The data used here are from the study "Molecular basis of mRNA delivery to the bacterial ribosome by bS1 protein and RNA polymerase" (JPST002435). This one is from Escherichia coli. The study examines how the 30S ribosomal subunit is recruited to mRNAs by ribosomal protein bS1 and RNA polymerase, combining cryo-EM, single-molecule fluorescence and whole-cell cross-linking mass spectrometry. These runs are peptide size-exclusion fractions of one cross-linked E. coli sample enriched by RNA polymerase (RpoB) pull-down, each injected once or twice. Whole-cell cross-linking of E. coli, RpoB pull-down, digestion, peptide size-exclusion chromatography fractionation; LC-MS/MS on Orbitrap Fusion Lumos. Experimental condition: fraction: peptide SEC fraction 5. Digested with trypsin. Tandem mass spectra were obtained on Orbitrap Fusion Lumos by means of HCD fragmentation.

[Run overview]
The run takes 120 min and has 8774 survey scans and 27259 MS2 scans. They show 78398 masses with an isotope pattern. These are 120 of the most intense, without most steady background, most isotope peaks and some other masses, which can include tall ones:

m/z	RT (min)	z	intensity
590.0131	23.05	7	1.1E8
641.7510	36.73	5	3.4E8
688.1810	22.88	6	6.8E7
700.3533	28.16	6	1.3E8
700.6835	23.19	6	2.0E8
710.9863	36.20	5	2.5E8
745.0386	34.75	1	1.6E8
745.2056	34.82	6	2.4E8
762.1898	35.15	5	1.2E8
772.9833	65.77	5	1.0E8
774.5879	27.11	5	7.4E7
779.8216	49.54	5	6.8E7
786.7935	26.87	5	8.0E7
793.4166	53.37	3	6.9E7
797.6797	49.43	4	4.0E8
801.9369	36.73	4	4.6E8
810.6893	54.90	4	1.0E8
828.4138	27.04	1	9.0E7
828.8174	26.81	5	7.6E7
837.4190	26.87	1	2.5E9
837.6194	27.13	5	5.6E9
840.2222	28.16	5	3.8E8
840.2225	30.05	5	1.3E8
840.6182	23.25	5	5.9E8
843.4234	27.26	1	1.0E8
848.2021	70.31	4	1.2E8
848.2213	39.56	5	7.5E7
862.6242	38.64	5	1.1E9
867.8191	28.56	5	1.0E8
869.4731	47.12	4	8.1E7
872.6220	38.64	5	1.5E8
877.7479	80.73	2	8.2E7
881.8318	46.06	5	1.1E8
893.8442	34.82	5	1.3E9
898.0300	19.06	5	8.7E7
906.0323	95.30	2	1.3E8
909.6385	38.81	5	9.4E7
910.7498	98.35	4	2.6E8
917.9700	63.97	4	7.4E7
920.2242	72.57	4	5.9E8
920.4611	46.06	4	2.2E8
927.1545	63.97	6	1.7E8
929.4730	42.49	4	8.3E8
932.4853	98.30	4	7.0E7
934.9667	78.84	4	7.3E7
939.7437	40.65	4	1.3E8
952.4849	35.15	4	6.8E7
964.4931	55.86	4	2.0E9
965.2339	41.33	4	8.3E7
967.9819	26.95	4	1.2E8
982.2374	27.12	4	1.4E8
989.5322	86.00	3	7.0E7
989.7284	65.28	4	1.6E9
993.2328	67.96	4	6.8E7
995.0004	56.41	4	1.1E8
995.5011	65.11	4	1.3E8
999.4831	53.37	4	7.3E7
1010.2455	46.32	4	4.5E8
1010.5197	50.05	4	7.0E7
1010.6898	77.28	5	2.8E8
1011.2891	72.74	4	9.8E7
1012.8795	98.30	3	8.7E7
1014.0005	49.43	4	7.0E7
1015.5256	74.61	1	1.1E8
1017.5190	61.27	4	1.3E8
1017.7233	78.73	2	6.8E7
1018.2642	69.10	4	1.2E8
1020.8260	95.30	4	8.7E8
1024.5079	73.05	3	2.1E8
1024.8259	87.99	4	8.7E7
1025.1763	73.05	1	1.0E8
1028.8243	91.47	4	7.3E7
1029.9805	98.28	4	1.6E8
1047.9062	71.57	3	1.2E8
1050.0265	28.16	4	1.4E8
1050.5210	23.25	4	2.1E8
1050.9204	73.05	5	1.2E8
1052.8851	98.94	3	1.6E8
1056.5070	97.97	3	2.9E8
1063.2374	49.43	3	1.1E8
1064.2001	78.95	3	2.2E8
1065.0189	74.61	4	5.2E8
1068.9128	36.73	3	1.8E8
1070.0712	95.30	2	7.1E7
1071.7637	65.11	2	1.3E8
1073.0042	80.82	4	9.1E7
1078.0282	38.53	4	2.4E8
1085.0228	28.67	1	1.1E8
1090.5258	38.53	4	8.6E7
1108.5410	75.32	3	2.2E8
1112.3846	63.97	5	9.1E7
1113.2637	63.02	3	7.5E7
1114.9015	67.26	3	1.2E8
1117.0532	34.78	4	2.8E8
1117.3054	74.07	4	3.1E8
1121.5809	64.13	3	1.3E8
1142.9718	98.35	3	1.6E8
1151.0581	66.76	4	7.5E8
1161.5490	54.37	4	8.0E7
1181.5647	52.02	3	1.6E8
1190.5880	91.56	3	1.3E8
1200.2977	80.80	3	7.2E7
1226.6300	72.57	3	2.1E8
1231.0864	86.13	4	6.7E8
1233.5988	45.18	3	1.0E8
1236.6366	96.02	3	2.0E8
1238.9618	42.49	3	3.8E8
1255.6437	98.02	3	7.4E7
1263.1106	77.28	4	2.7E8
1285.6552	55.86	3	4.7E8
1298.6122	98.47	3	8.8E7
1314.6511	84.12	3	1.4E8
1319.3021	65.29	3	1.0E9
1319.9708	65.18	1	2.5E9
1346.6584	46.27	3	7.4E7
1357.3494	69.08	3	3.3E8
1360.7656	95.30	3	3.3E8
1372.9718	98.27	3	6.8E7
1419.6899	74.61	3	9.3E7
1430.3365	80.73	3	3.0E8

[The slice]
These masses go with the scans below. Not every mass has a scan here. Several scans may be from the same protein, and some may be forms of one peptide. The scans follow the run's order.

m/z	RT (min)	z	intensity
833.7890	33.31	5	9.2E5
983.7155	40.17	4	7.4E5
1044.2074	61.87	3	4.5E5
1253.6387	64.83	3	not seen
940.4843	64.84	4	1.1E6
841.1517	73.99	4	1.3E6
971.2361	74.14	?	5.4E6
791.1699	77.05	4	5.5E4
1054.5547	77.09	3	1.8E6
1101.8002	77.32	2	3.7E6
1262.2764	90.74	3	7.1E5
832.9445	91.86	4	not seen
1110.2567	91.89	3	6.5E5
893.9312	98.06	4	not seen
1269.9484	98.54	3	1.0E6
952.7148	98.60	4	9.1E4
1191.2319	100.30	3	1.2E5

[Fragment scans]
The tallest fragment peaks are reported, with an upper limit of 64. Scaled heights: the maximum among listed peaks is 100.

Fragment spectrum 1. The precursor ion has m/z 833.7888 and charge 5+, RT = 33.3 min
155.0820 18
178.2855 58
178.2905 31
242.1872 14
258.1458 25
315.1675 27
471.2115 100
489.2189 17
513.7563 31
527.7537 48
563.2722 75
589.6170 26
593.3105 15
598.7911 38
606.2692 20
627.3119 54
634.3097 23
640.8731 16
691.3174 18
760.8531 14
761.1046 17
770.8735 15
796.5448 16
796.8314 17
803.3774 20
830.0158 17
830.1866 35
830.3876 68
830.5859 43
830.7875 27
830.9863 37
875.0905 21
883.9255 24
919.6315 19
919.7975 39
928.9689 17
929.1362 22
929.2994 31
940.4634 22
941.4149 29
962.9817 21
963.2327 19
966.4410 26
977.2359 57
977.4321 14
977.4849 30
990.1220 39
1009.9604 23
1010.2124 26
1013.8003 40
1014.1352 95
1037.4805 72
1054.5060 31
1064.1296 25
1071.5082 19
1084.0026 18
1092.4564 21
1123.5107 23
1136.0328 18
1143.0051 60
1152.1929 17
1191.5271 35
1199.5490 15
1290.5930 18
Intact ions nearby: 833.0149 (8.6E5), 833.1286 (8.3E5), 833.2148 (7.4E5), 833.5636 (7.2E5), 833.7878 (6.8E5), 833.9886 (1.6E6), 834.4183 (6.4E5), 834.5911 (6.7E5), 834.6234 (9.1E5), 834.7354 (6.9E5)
Peaks accounted for:
606.2692 → y5
977.4321 → y8
489.2189 → y8++
1092.4564 → y9
1191.5271 → y10
1290.5930 → y11
770.8735 → y13++
883.9255 → y15++
589.6170 → y15+++
940.4634 → y16++
627.3119 → y16+++
1071.5082 → y18++
1136.0328 → y19++
803.3774 → y20+++
966.4410 → y24+++
990.1220 → y25+++
1013.8003 → y26+++
1037.4805 → y27+++
941.4149 → b8
471.2115 → b8++
1054.5060 → b9
527.7537 → b9++
563.2722 → b10++
598.7911 → b11++
634.3097 → b12++
1143.0051 → b20++
1199.5490 → b21++
258.1458 → y2-NH3
830.1866 → prec-NH3^5
830.3876 → prec-NH3^5 isotope
830.5859 → prec-NH3^5 2nd isotope
830.7875 → prec-NH3^5 3rd isotope
1014.1352 → y26+++ isotope
ID: KPNYHADDIAAAC(+57.02)DTLHEFDLPEHLVVDFSHGNC(+57.02)QK picked at isotope +1
Assignment confidence: very likely
From: Phospho-2-dehydro-3-deoxyheptonate aldolase, Trp-sensitive (aroH, Q8X5W4)

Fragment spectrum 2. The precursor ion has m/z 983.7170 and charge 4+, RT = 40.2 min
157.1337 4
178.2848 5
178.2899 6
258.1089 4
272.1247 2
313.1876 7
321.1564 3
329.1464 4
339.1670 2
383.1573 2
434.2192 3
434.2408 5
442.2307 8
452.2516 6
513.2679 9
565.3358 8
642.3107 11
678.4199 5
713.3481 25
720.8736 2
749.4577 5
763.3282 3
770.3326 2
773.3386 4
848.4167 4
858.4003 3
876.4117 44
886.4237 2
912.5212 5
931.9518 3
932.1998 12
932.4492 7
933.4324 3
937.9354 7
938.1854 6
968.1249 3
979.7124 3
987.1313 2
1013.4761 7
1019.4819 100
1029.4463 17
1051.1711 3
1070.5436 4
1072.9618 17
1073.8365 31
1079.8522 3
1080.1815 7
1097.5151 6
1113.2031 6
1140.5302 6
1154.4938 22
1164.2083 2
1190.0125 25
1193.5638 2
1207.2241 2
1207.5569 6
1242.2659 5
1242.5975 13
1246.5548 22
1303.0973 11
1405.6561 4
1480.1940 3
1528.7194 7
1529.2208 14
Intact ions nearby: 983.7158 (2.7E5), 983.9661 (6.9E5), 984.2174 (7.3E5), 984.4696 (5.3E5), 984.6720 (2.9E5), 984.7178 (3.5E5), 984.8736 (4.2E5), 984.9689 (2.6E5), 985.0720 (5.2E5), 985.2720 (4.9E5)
Peaks accounted for:
434.2192 → y3
773.3386 → y6
886.4237 → y7
1070.5436 → y9
1405.6561 → y12
1029.4463 → y17++
1072.9618 → y18++
1154.4938 → y19++
1190.0125 → y20++
1246.5548 → y21++
1303.0973 → y22++
968.1249 → y25+++
1480.1940 → y26++
987.1313 → y26+++
1528.7194 → y27++
1019.4819 → y27+++
1073.8365 → y28+++
1097.5151 → y29+++
1140.5302 → y30+++
1164.2083 → y31+++
1207.2241 → y32+++
313.1876 → b3
442.2307 → b4
513.2679 → b5
642.3107 → b6
713.3481 → b7
876.4117 → b8
858.4003 → b8-H2O
157.1337 → a2
848.4167 → a8
258.1089 → internal QE
272.1247 → internal AEA
329.1464 → internal QEA
339.1670 → internal PGPS
452.2516 → internal PGPSL
565.3358 → internal PGPSLI
1207.5569 → y32+++ isotope
1529.2208 → y27++ isotope
ID: AIQEAEAYPGPSLIIAYSPC(+57.02)EEHGYDLALSHDQMR
Assignment confidence: near certain
From: Probable pyruvate-flavodoxin oxidoreductase (ydbK, P52647)

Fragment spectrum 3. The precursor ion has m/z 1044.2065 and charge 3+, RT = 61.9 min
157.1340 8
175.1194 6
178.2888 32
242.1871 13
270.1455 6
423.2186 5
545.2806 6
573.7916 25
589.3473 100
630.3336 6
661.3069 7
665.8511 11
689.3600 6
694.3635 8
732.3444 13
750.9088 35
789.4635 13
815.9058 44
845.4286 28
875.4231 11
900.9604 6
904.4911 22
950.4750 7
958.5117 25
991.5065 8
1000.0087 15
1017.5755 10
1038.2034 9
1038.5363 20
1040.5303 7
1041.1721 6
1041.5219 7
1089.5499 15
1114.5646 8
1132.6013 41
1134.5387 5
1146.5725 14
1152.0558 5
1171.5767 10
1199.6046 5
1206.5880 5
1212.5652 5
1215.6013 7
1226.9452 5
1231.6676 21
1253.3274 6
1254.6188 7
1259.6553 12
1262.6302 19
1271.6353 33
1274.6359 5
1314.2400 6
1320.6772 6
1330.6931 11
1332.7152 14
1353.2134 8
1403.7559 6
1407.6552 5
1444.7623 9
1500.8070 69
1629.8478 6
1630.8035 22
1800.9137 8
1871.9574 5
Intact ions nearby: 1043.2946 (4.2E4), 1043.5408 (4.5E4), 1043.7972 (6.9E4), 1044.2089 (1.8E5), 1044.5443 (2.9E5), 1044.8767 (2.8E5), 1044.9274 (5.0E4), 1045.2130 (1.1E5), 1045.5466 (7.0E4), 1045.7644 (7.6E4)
Peaks accounted for:
175.1194 → y1
589.3473 → y5
789.4635 → y7
904.4911 → y8
1017.5755 → y9
1132.6013 → y10
1231.6676 → y11
1332.7152 → y12
1403.7559 → y13
1500.8070 → y14
750.9088 → y14++
1629.8478 → y15
1800.9137 → y17
900.9604 → y17++
1871.9574 → y18
661.3069 → b6
732.3444 → b7
845.4286 → b8
423.2186 → b8++
958.5117 → b9
1089.5499 → b10
545.2806 → b10++
1146.5725 → b11
573.7916 → b11++
1259.6553 → b12
630.3336 → b12++
1330.6931 → b13
665.8511 → b13++
694.3635 → b14++
1630.8035 → b16
815.9058 → b16++
950.4750 → b19++
1000.0087 → b20++
1171.5767 → b23++
1271.6353 → b25++
1206.5880 → b24-NH3++
1262.6302 → b25-H2O++
1038.2034 → prec-H2O+++
1038.5363 → prec-NH3+++
270.1455 → internal PAT
ID: GHHTDIAIIMGLAGNEPATVDIDSIPGFIR
Assignment confidence: near certain
From: L-serine dehydratase 1 (sdaA, P16095)

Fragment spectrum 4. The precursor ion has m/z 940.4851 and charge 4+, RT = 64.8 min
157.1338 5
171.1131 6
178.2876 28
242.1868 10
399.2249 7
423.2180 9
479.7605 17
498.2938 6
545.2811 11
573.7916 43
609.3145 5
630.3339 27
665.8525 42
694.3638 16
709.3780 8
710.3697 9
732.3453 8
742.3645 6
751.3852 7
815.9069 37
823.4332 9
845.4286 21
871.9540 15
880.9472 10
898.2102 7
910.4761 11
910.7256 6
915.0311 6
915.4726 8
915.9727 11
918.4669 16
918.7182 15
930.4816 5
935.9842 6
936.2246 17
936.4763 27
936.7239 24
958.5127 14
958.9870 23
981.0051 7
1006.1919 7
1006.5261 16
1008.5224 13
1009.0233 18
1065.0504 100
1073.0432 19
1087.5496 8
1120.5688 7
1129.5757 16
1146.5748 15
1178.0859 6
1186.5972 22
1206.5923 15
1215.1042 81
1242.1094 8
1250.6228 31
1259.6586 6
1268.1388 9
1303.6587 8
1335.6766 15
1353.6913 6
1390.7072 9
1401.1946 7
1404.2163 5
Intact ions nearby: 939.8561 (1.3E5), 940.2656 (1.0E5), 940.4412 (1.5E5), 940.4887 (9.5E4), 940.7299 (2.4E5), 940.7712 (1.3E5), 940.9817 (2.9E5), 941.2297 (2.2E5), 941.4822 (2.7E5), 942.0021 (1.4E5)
Relative to scan 3, this peptide measures about 628.31 Da heavier. The peaks in common include that scan's b10++, b11, b11++, b12, b12++, b13++, b14++ and b16++. Shifted by that mass, divided by the ion's charge: scan 3's y14++ to 1065.0504 (y19++ here).
Peaks accounted for:
1120.5688 → y9
609.3145 → y10++
709.3780 → y12++
823.4332 → y14++
880.9472 → y15++
930.4816 → y16++
981.0051 → y17++
1065.0504 → y19++
710.3697 → y19+++
1129.5757 → y20++
1186.5972 → y21++
1250.6228 → y23++
1335.6766 → y25++
1401.1946 → y26++
732.3453 → b7
845.4286 → b8
423.2180 → b8++
958.5127 → b9
479.7605 → b9++
545.2811 → b10++
1146.5748 → b11
573.7916 → b11++
1259.6586 → b12
630.3339 → b12++
665.8525 → b13++
694.3638 → b14++
751.3852 → b15++
815.9069 → b16++
1215.1042 → b24++
1178.0859 → y21-NH3++
1242.1094 → y23-NH3++
1206.5923 → b24-NH3++
935.9842 → prec-H2O++++
936.2246 → prec-NH3++++
171.1131 → internal GL
936.4763 → prec-NH3++++ isotope
936.7239 → prec-NH3++++ 2nd isotope
ID: GHHTDIAIIMGLAGNEPATVDIDSIPGFIRDVEER
Assignment confidence: very likely
From: L-serine dehydratase 1 (sdaA, P16095)

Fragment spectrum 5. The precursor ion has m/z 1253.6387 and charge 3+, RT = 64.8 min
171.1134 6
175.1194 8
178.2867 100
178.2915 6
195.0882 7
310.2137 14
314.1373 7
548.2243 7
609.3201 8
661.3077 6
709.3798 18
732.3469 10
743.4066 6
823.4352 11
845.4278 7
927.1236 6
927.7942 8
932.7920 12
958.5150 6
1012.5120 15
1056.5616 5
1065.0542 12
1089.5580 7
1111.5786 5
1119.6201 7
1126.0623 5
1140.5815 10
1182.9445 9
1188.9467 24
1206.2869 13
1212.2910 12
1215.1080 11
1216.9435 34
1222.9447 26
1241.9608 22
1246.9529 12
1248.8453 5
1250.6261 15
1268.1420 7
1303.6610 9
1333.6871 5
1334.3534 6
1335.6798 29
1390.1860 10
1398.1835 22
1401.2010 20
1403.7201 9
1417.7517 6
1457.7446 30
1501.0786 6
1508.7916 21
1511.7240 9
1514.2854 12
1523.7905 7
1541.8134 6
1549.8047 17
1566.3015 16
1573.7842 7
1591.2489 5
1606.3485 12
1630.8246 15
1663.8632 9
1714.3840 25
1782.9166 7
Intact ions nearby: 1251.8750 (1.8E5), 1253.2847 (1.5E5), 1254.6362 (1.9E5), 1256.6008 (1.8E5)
Same neutral mass as scan 4, in a different charge state and at about the same time. Shared peaks include that scan's b24++, y10++, y12++, y14++, y19++, y23++, y25++ and y26++.
Peaks accounted for:
175.1194 → y1
609.3201 → y10++
1417.7517 → y12
709.3798 → y12++
823.4352 → y14++
1065.0542 → y19++
1250.6261 → y23++
1335.6798 → y25++
1401.2010 → y26++
1457.7446 → y27++
1514.2854 → y28++
1549.8047 → y29++
1606.3485 → y30++
1714.3840 → y32++
1782.9166 → y33++
1188.9467 → y33+++
195.0882 → b2
548.2243 → b5
661.3077 → b6
732.3469 → b7
845.4278 → b8
958.5150 → b9
1089.5580 → b10
1630.8246 → b16
1215.1080 → b24++
1663.8632 → b32++
314.1373 → b3-H2O
ID: GHHTDIAIIMGLAGNEPATVDIDSIPGFIRDVEER
Assignment confidence: very likely
From: L-serine dehydratase 1 (sdaA, P16095)

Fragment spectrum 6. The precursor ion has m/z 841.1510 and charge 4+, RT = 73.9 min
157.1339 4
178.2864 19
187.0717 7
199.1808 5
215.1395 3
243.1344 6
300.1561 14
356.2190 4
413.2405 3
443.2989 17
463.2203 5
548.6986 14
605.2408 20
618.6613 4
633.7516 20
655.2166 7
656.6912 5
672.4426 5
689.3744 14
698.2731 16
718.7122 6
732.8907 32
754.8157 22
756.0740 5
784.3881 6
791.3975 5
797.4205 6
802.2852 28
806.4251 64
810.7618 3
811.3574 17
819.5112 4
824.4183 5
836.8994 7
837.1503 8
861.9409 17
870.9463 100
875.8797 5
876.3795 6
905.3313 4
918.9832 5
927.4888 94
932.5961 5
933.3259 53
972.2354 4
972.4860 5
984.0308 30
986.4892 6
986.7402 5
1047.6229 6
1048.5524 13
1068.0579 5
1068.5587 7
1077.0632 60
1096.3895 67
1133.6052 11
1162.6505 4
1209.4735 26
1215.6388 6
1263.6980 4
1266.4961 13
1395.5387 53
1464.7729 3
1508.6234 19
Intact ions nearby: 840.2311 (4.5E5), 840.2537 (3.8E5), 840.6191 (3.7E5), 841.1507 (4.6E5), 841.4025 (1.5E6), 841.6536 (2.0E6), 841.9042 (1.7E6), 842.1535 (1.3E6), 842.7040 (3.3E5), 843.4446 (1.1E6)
Peaks accounted for:
443.2989 → y4
672.4426 → y6
819.5112 → y7
932.5961 → y8
1047.6229 → y9
1162.6505 → y10
1263.6980 → y11
689.3744 → y12++
1464.7729 → y13
732.8907 → y13++
806.4251 → y14++
870.9463 → y15++
927.4888 → y16++
618.6613 → y16+++
984.0308 → y17++
1048.5524 → y18++
1077.0632 → y19++
1133.6052 → y20++
756.0740 → y20+++
655.2166 → b6
802.2852 → b7
933.3259 → b8
1096.3895 → b9
548.6986 → b9++
1209.4735 → b10
605.2408 → b10++
1266.4961 → b11
633.7516 → b11++
1395.5387 → b12
698.2731 → b12++
1508.6234 → b13
754.8157 → b13++
811.3574 → b14++
875.8797 → b15++
797.4205 → y14-H2O++
861.9409 → y15-H2O++
918.9832 → y16-NH3++
1068.0579 → y19-H2O++
1068.5587 → y19-NH3++
905.3313 → a8
836.8994 → prec-NH3++++
187.0717 → internal GE
215.1395 → internal EL-CO
243.1344 → internal EL
300.1561 → internal LGE
356.2190 → internal ELI
413.2405 → internal LGEL
463.2203 → internal YLGE
837.1503 → prec-NH3++++ isotope
876.3795 → b15++ isotope
ID: C(+39.99)SDHTAFMYLGELIEFSNTDDLFTKPAKK
Assignment confidence: likely
From: Phosphate import ATP-binding protein PstB (pstB, P0AAH2), if the peptide is right

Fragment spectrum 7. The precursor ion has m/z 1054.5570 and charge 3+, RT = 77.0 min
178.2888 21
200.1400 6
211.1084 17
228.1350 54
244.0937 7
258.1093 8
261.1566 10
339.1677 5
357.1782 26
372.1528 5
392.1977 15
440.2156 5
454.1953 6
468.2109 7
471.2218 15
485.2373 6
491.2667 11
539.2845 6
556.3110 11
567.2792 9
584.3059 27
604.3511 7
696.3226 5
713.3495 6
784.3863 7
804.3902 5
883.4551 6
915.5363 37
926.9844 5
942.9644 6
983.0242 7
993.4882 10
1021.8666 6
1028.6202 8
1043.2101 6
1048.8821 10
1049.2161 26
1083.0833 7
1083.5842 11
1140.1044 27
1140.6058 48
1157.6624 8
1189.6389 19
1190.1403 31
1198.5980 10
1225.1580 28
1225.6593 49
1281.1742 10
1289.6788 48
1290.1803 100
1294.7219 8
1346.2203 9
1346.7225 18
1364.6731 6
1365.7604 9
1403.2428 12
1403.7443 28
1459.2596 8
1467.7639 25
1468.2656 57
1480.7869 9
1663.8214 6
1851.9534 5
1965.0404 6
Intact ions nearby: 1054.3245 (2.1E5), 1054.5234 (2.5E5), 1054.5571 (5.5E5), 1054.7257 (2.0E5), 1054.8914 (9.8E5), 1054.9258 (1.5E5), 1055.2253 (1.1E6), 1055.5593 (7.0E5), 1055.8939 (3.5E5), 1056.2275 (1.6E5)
Peaks accounted for:
261.1566 → y2
392.1977 → y3
491.2667 → y4
604.3511 → y5
915.5363 → y8
1028.6202 → y9
1157.6624 → y10
1294.7219 → y11
1365.7604 → y12
1480.7869 → y13
1851.9534 → y16
1965.0404 → y17
983.0242 → y17++
1083.0833 → y19++
1140.1044 → y20++
1189.6389 → y21++
1225.1580 → y22++
1289.6788 → y23++
1346.2203 → y24++
1403.2428 → y25++
1467.7639 → y26++
228.1350 → b2
357.1782 → b3
471.2218 → b4
584.3059 → b5
713.3495 → b6
784.3863 → b7
883.4551 → b8
1281.1742 → y23-NH3++
1459.2596 → y26-NH3++
211.1084 → b2-NH3
339.1677 → b3-H2O
454.1953 → b4-NH3
567.2792 → b5-NH3
696.3226 → b6-NH3
200.1400 → a2
556.3110 → a5
1048.8821 → prec-NH3+++
244.0937 → internal EN
258.1093 → internal QE
372.1528 → internal QEN
485.2373 → internal QENI
1049.2161 → prec-NH3+++ isotope
1083.5842 → y19++ isotope
1140.6058 → y20++ isotope
1190.1403 → y21++ isotope
1225.6593 → y22++ isotope
1290.1803 → y23++ isotope
1346.7225 → y24++ isotope
1403.7443 → y25++ isotope
1468.2656 → y26++ isotope
ID: VQENIEAVNTVLEEIDAHEIPTLLVMNK
Assignment confidence: near certain
From: GTPase HflX (hflX, P25519)

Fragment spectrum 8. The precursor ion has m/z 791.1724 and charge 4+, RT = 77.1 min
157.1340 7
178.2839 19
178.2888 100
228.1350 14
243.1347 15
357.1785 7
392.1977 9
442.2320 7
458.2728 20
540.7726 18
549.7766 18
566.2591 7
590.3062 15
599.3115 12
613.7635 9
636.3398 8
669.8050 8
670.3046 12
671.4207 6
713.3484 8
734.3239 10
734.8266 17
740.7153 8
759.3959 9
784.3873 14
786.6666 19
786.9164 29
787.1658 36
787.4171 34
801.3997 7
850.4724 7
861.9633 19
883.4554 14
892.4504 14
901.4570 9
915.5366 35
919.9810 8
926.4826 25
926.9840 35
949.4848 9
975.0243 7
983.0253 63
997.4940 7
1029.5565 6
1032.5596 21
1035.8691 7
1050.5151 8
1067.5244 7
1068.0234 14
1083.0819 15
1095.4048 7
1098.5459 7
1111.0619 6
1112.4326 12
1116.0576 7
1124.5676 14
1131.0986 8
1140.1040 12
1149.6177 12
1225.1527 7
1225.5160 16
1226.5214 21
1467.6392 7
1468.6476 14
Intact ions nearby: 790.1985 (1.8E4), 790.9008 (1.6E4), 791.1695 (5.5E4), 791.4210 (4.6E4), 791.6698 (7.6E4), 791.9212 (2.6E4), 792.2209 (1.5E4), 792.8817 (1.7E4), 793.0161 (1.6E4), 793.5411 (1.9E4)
The same neutral mass as scan 7, in a different charge state and at about the same time. Recurring here: that scan's b7, b8, y3, y8, y17++, y19++, y20++ and y22++.
Peaks accounted for:
392.1977 → y3
915.5366 → y8
458.2728 → y8++
861.9633 → y15++
926.4826 → y16++
983.0253 → y17++
1032.5596 → y18++
1083.0819 → y19++
1140.1040 → y20++
1225.1527 → y22++
228.1350 → b2
357.1785 → b3
713.3484 → b6
784.3873 → b7
883.4554 → b8
997.4940 → b9
1098.5459 → b10
1067.5244 → b19++
1131.0986 → y20-H2O++
786.6666 → prec-H2O++++
786.9164 → prec-NH3++++
787.1658 → prec-NH3++++ isotope
787.4171 → prec-NH3++++ 2nd isotope
926.9840 → y16++ isotope
1068.0234 → b19++ isotope
ID: VQENIEAVNTVLEEIDAHEIPTLLVMNK
Assignment confidence: very likely
From: GTPase HflX (hflX, P25519)

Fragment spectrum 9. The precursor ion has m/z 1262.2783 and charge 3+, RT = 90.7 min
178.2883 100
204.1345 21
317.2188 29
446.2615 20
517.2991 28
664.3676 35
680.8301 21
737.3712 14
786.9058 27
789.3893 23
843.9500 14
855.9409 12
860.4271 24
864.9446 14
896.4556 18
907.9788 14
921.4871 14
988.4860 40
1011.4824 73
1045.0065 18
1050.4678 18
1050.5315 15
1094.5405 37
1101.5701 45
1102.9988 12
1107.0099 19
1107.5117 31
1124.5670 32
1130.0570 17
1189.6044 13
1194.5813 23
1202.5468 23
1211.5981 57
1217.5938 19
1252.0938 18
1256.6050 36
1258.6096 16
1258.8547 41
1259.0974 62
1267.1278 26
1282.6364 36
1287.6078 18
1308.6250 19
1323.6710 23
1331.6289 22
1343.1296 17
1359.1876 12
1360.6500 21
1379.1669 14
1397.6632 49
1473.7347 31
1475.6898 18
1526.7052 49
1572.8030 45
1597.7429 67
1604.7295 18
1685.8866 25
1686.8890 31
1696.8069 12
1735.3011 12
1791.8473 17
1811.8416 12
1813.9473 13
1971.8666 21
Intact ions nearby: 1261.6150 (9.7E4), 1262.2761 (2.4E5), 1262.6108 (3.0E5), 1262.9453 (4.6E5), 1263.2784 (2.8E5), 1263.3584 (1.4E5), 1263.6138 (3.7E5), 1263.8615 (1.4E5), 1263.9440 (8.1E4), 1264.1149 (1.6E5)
Peaks accounted for:
204.1345 → y2
317.2188 → y3
446.2615 → y4
517.2991 → y5
664.3676 → y6
896.4556 → y8
1011.4824 → y9
1124.5670 → y10
1211.5981 → y11
1282.6364 → y12
1397.6632 → y13
1526.7052 → y14
1597.7429 → y15
1696.8069 → y16
1811.8416 → y17
1971.8666 → y18
1050.4678 → y19++
1107.0099 → y20++
789.3893 → b7
860.4271 → b8
988.4860 → b9
1101.5701 → b10
1360.6500 → b13
680.8301 → b13++
1473.7347 → b14
737.3712 → b14++
1572.8030 → b15
786.9058 → b15++
1685.8866 → b16
1813.9473 → b17
1045.0065 → b19++
1094.5405 → b20++
1130.0570 → b21++
1194.5813 → b22++
1252.0938 → b23++
1287.6078 → b24++
1379.1669 → b26-NH3++
1256.6050 → prec-NH3+++
1107.5117 → y20++ isotope
1686.8890 → b16 isotope
ID: GRVEEFAAQLGSDIVLQC(+57.02)DVAEDASIDTMFAELGK
Assignment confidence: near certain
From: Enoyl-[acyl-carrier-protein] reductase [NADH] FabI (fabI, P0AEK5)

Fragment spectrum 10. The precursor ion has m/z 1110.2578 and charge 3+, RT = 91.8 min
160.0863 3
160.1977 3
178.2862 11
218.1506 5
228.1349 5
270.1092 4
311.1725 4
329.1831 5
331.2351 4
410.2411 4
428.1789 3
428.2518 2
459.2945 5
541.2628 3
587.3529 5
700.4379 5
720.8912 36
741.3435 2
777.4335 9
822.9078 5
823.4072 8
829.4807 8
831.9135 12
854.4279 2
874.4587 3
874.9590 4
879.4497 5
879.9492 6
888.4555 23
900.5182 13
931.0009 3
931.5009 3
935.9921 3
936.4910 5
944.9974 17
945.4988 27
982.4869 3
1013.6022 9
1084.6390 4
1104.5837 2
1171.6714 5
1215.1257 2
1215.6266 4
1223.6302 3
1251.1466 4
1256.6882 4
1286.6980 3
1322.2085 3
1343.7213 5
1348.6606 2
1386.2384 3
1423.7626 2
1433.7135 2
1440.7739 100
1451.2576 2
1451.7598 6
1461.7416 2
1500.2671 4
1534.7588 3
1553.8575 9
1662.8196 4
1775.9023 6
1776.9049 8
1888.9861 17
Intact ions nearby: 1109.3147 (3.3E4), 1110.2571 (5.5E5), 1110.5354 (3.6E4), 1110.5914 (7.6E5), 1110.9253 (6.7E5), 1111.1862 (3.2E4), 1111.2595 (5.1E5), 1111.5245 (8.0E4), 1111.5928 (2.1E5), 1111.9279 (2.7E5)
Peaks accounted for:
218.1506 → y2
331.2351 → y3
459.2945 → y5
587.3529 → y6
700.4379 → y7
829.4807 → y8
900.5182 → y9
1013.6022 → y10
1084.6390 → y11
1171.6714 → y12
1286.6980 → y13
1343.7213 → y14
1440.7739 → y15
720.8912 → y15++
1553.8575 → y16
777.4335 → y16++
1451.2576 → y27++
228.1349 → b2
329.1831 → b3
428.2518 → b4
1433.7135 → b12
1534.7588 → b13
1662.8196 → b14
831.9135 → b14++
1775.9023 → b15
888.4555 → b15++
1888.9861 → b16
944.9974 → b16++
1215.1257 → b22++
311.1725 → b3-H2O
410.2411 → b4-H2O
822.9078 → b14-H2O++
823.4072 → b14-NH3++
879.4497 → b15-H2O++
879.9492 → b15-NH3++
935.9921 → b16-H2O++
936.4910 → b16-NH3++
1104.5837 → prec-NH3+++
270.1092 → internal PGD
428.1789 → internal PGDSA
541.2628 → internal PGDSAL
945.4988 → b16++ isotope
1215.6266 → b22++ isotope
1451.7598 → y27++ isotope
1776.9049 → b15 isotope
ID: INTVMQMAFFHLTQILPGDSALAELQGAIAK
Assignment confidence: near certain
From: Probable pyruvate-flavodoxin oxidoreductase (ydbK, P52647)

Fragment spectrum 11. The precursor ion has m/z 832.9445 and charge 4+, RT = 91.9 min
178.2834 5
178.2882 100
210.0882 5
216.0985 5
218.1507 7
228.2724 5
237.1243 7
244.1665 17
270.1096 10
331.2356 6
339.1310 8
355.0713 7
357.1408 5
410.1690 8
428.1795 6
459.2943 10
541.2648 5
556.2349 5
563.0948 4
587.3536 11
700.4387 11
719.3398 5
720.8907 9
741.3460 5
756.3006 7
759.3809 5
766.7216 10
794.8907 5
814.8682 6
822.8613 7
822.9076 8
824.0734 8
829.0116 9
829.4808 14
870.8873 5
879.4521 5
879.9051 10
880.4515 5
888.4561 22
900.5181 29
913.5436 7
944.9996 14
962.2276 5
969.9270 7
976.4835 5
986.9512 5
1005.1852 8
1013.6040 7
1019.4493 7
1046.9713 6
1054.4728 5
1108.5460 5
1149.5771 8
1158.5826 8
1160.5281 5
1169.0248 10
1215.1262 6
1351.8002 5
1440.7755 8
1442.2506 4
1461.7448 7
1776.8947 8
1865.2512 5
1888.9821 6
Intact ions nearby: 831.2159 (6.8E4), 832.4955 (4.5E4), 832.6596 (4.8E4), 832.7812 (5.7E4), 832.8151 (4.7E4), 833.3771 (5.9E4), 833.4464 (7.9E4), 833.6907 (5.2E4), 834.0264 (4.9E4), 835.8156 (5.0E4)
The same neutral mass as scan 10, at another charge and at about the same time. The peaks in common include that scan's y5, y6, y7, y8, y9, y10, y15 and y15++.
Peaks accounted for:
218.1507 → y2
331.2356 → y3
459.2943 → y5
587.3536 → y6
700.4387 → y7
829.4808 → y8
900.5181 → y9
1013.6040 → y10
1440.7755 → y15
720.8907 → y15++
888.4561 → b15++
1888.9821 → b16
944.9996 → b16++
1158.5826 → b21++
1215.1262 → b22++
1442.2506 → y27-H2O++
822.9076 → b14-H2O++
879.4521 → b15-H2O++
1149.5771 → b21-H2O++
270.1096 → internal PGD
357.1408 → internal PGDS
428.1795 → internal PGDSA
541.2648 → internal PGDSAL
ID: INTVMQMAFFHLTQILPGDSALAELQGAIAK
Assignment confidence: very likely
From: Probable pyruvate-flavodoxin oxidoreductase (ydbK, P52647)

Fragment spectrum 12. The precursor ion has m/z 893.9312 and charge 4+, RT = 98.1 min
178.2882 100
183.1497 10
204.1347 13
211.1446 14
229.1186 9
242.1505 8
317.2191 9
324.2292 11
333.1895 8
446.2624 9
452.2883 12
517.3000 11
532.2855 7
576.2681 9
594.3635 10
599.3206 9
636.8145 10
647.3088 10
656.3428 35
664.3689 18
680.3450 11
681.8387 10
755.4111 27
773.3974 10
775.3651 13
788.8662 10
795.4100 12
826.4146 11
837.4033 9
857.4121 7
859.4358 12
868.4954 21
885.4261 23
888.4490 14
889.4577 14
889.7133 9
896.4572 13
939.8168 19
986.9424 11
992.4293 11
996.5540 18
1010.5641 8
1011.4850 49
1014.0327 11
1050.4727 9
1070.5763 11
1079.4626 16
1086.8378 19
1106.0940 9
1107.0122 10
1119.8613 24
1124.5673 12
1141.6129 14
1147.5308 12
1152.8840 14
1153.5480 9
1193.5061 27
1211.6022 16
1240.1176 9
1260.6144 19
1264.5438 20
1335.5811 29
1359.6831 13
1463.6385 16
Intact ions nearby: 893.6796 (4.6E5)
Peaks accounted for:
204.1347 → y2
317.2191 → y3
446.2624 → y4
517.3000 → y5
664.3689 → y6
795.4100 → y7
896.4572 → y8
1011.4850 → y9
1124.5673 → y10
1211.6022 → y11
1050.4727 → y19++
1107.0122 → y20++
229.1186 → b2
576.2681 → b5
647.3088 → b6
775.3651 → b7
888.4490 → b8
1147.5308 → b11
1260.6144 → b12
1359.6831 → b13
889.4577 → b8 isotope
ID: VEEFAAQLGSDIVLQC(+57.02)DVAEDASIDTMFAELGK picked at isotope +1
Assignment confidence: near certain
From: Enoyl-[acyl-carrier-protein] reductase [NADH] FabI (fabI, P0AEK5)

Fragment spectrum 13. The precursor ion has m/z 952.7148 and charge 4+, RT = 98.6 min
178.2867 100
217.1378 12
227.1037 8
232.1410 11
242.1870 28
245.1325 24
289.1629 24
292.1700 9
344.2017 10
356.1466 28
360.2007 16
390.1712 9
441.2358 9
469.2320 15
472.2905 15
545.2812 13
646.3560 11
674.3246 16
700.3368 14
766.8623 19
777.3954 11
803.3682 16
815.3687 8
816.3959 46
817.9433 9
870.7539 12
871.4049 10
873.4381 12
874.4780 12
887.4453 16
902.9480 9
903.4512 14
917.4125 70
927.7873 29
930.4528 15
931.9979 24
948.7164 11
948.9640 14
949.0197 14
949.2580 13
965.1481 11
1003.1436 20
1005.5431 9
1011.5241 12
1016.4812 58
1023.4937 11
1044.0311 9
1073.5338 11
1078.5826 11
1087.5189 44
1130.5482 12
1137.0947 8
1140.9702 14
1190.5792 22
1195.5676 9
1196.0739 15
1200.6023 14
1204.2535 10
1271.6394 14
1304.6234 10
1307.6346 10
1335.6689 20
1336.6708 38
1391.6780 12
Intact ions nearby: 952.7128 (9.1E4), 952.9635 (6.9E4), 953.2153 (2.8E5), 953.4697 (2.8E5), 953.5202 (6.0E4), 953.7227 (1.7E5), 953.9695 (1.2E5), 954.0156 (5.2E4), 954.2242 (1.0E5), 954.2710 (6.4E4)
Peaks accounted for:
232.1410 → y2
289.1629 → y3
360.2007 → y4
545.2812 → y6
674.3246 → y7
803.3682 → y8
917.4125 → y9
1016.4812 → y10
1087.5189 → y11
1200.6023 → y12
1271.6394 → y13
245.1325 → b2
344.2017 → b3
874.4780 → b8
1190.5792 → b11
766.8623 → b14++
816.3959 → b15++
930.4528 → b17++
1023.4937 → b18++
1195.5676 → b21++
1304.6234 → b23++
217.1378 → a2
242.1870 → internal KL
1196.0739 → b21++ isotope
ID: MLVSSDKLSNDPMNVIDWVNMFALAVNEENAAGGR
Assignment confidence: near certain
From: L-serine dehydratase 1 (sdaA, P16095)

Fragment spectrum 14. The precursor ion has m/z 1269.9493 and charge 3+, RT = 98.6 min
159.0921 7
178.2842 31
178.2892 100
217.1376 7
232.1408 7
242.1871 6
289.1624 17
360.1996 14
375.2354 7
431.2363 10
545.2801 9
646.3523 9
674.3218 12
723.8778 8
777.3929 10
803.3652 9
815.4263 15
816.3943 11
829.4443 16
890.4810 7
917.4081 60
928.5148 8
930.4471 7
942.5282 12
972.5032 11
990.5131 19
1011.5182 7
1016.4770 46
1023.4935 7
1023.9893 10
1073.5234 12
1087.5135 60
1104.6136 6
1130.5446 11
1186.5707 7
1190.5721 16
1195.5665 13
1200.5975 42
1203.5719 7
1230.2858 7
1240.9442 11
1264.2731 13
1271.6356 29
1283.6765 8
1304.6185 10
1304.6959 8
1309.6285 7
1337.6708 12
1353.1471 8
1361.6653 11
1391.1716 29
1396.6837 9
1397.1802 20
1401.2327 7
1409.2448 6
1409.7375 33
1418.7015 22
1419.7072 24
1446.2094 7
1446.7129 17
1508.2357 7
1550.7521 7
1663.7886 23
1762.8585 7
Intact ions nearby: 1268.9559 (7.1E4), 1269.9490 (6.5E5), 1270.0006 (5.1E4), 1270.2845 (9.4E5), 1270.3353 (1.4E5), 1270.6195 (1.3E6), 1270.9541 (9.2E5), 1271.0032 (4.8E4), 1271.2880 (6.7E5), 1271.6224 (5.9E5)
Same neutral mass as scan 13, in a different charge state and at about the same time. The peaks in common include scan 13's y6, y7, y8, y9, y10, y11, y12 and y13.
Peaks accounted for:
232.1408 → y2
289.1624 → y3
360.1996 → y4
545.2801 → y6
674.3218 → y7
803.3652 → y8
917.4081 → y9
1016.4770 → y10
1087.5135 → y11
1200.5975 → y12
1271.6356 → y13
1418.7015 → y14
1663.7886 → y16
1762.8585 → y17
1309.6285 → y24++
431.2363 → b4
1190.5721 → b11
816.3943 → b15++
930.4471 → b17++
1023.4935 → b18++
1195.5665 → b21++
1304.6185 → b23++
1396.6837 → b25++
1446.2094 → b26++
217.1376 → a2
1264.2731 → prec-NH3+++
242.1871 → internal KL
159.0921 → imm. W
1023.9893 → b18++ isotope
1397.1802 → b25++ isotope
1419.7072 → y14 isotope
1446.7129 → b26++ isotope
ID: MLVSSDKLSNDPMNVIDWVNMFALAVNEENAAGGR
Assignment confidence: near certain
From: L-serine dehydratase 1 (sdaA, P16095)

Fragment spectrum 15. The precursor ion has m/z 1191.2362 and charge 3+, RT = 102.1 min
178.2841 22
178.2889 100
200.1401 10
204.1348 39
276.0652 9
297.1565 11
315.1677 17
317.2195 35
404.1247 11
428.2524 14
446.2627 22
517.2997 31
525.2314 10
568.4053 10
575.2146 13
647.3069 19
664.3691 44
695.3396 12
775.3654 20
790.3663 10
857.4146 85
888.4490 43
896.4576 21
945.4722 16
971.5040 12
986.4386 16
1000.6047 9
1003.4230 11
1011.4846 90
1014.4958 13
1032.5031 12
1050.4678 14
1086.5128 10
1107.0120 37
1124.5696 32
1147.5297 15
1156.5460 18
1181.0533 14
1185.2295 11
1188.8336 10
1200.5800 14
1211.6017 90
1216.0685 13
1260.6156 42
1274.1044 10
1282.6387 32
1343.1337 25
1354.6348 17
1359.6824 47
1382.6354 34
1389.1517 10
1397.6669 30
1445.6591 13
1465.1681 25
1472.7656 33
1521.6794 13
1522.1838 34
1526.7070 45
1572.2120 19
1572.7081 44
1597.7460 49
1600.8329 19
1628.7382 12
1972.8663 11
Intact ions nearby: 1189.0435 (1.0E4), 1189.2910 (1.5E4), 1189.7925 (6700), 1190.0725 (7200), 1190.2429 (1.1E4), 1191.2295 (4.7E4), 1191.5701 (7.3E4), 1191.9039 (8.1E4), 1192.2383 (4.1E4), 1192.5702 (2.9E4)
Compared with scan 9, this peptide measures about 213.13 Da lighter. Recurring here: that scan's y10, y11, y12, y13, y14, y15, y19++ and y20++. Shifted by that mass: that scan's b8 to 647.3069 (b6 here), b9 to 775.3654 (b7 here), b10 to 888.4490 (b8 here), b13 to 1147.5297 (b11 here), b14 to 1260.6156 (b12 here).
Peaks accounted for:
204.1348 → y2
317.2195 → y3
446.2627 → y4
517.2997 → y5
664.3691 → y6
896.4576 → y8
1011.4846 → y9
1124.5696 → y10
1211.6017 → y11
1282.6387 → y12
1397.6669 → y13
1526.7070 → y14
1597.7460 → y15
986.4386 → y18++
1050.4678 → y19++
1107.0120 → y20++
1156.5460 → y21++
647.3069 → b6
775.3654 → b7
888.4490 → b8
945.4722 → b9
1032.5031 → b10
1147.5297 → b11
1260.6156 → b12
1359.6824 → b13
1472.7656 → b14
1600.8329 → b15
428.2524 → y4-H2O
790.3663 → y15-H2O++
1014.4958 → b10-H2O
1185.2295 → prec-H2O+++
276.0652 → internal C(+57.02)D
404.1247 → internal QC(+57.02)D
ID: VEEFAAQLGSDIVLQC(+57.02)DVAEDASIDTMFAELGK
Assignment confidence: near certain
From: Enoyl-[acyl-carrier-protein] reductase [NADH] FabI (fabI, P0AEK5)

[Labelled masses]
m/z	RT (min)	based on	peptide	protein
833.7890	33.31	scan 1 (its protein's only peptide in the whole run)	KPNYHADDIAAAC(+57.02)DTLHEFDLPEHLVVDFSHGNC(+57.02)QK picked at isotope +1	aroH (rests on one peptide)
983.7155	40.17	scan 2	AIQEAEAYPGPSLIIAYSPC(+57.02)EEHGYDLALSHDQMR	ydbK
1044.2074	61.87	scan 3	GHHTDIAIIMGLAGNEPATVDIDSIPGFIR	sdaA
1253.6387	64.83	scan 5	GHHTDIAIIMGLAGNEPATVDIDSIPGFIRDVEER	sdaA
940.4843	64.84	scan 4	GHHTDIAIIMGLAGNEPATVDIDSIPGFIRDVEER	sdaA
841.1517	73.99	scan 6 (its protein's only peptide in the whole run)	C(+39.99)SDHTAFMYLGELIEFSNTDDLFTKPAKK (uncertain)	pstB, if the peptide is right (rests on one peptide)
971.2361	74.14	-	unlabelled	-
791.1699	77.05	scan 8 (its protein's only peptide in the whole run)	VQENIEAVNTVLEEIDAHEIPTLLVMNK	hflX (rests on one peptide)
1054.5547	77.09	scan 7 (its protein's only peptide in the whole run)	VQENIEAVNTVLEEIDAHEIPTLLVMNK	hflX (rests on one peptide)
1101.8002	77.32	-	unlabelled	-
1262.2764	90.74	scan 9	GRVEEFAAQLGSDIVLQC(+57.02)DVAEDASIDTMFAELGK	fabI
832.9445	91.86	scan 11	INTVMQMAFFHLTQILPGDSALAELQGAIAK	ydbK
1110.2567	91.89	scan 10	INTVMQMAFFHLTQILPGDSALAELQGAIAK	ydbK
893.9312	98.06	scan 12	VEEFAAQLGSDIVLQC(+57.02)DVAEDASIDTMFAELGK picked at isotope +1	fabI
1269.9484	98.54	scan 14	MLVSSDKLSNDPMNVIDWVNMFALAVNEENAAGGR	sdaA
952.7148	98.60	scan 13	MLVSSDKLSNDPMNVIDWVNMFALAVNEENAAGGR	sdaA
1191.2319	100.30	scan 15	VEEFAAQLGSDIVLQC(+57.02)DVAEDASIDTMFAELGK	fabI

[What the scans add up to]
- Scans 2, 10 and 11: 2 peptides of Probable pyruvate-flavodoxin oxidoreductase (ydbK, P52647). These scans cover residues 558-588 and 1052-1086 of its 1174 residues.
- Scans 3, 4, 5, 13 and 14: 3 peptides of L-serine dehydratase 1 (sdaA, P16095). These scans cover residues 59-93 and 246-280 of its 454 residues.
- Scans 9, 12 and 15: 2 peptides of Enoyl-[acyl-carrier-protein] reductase [NADH] FabI (fabI, P0AEK5). These scans cover residues 46-80 of its 262 residues.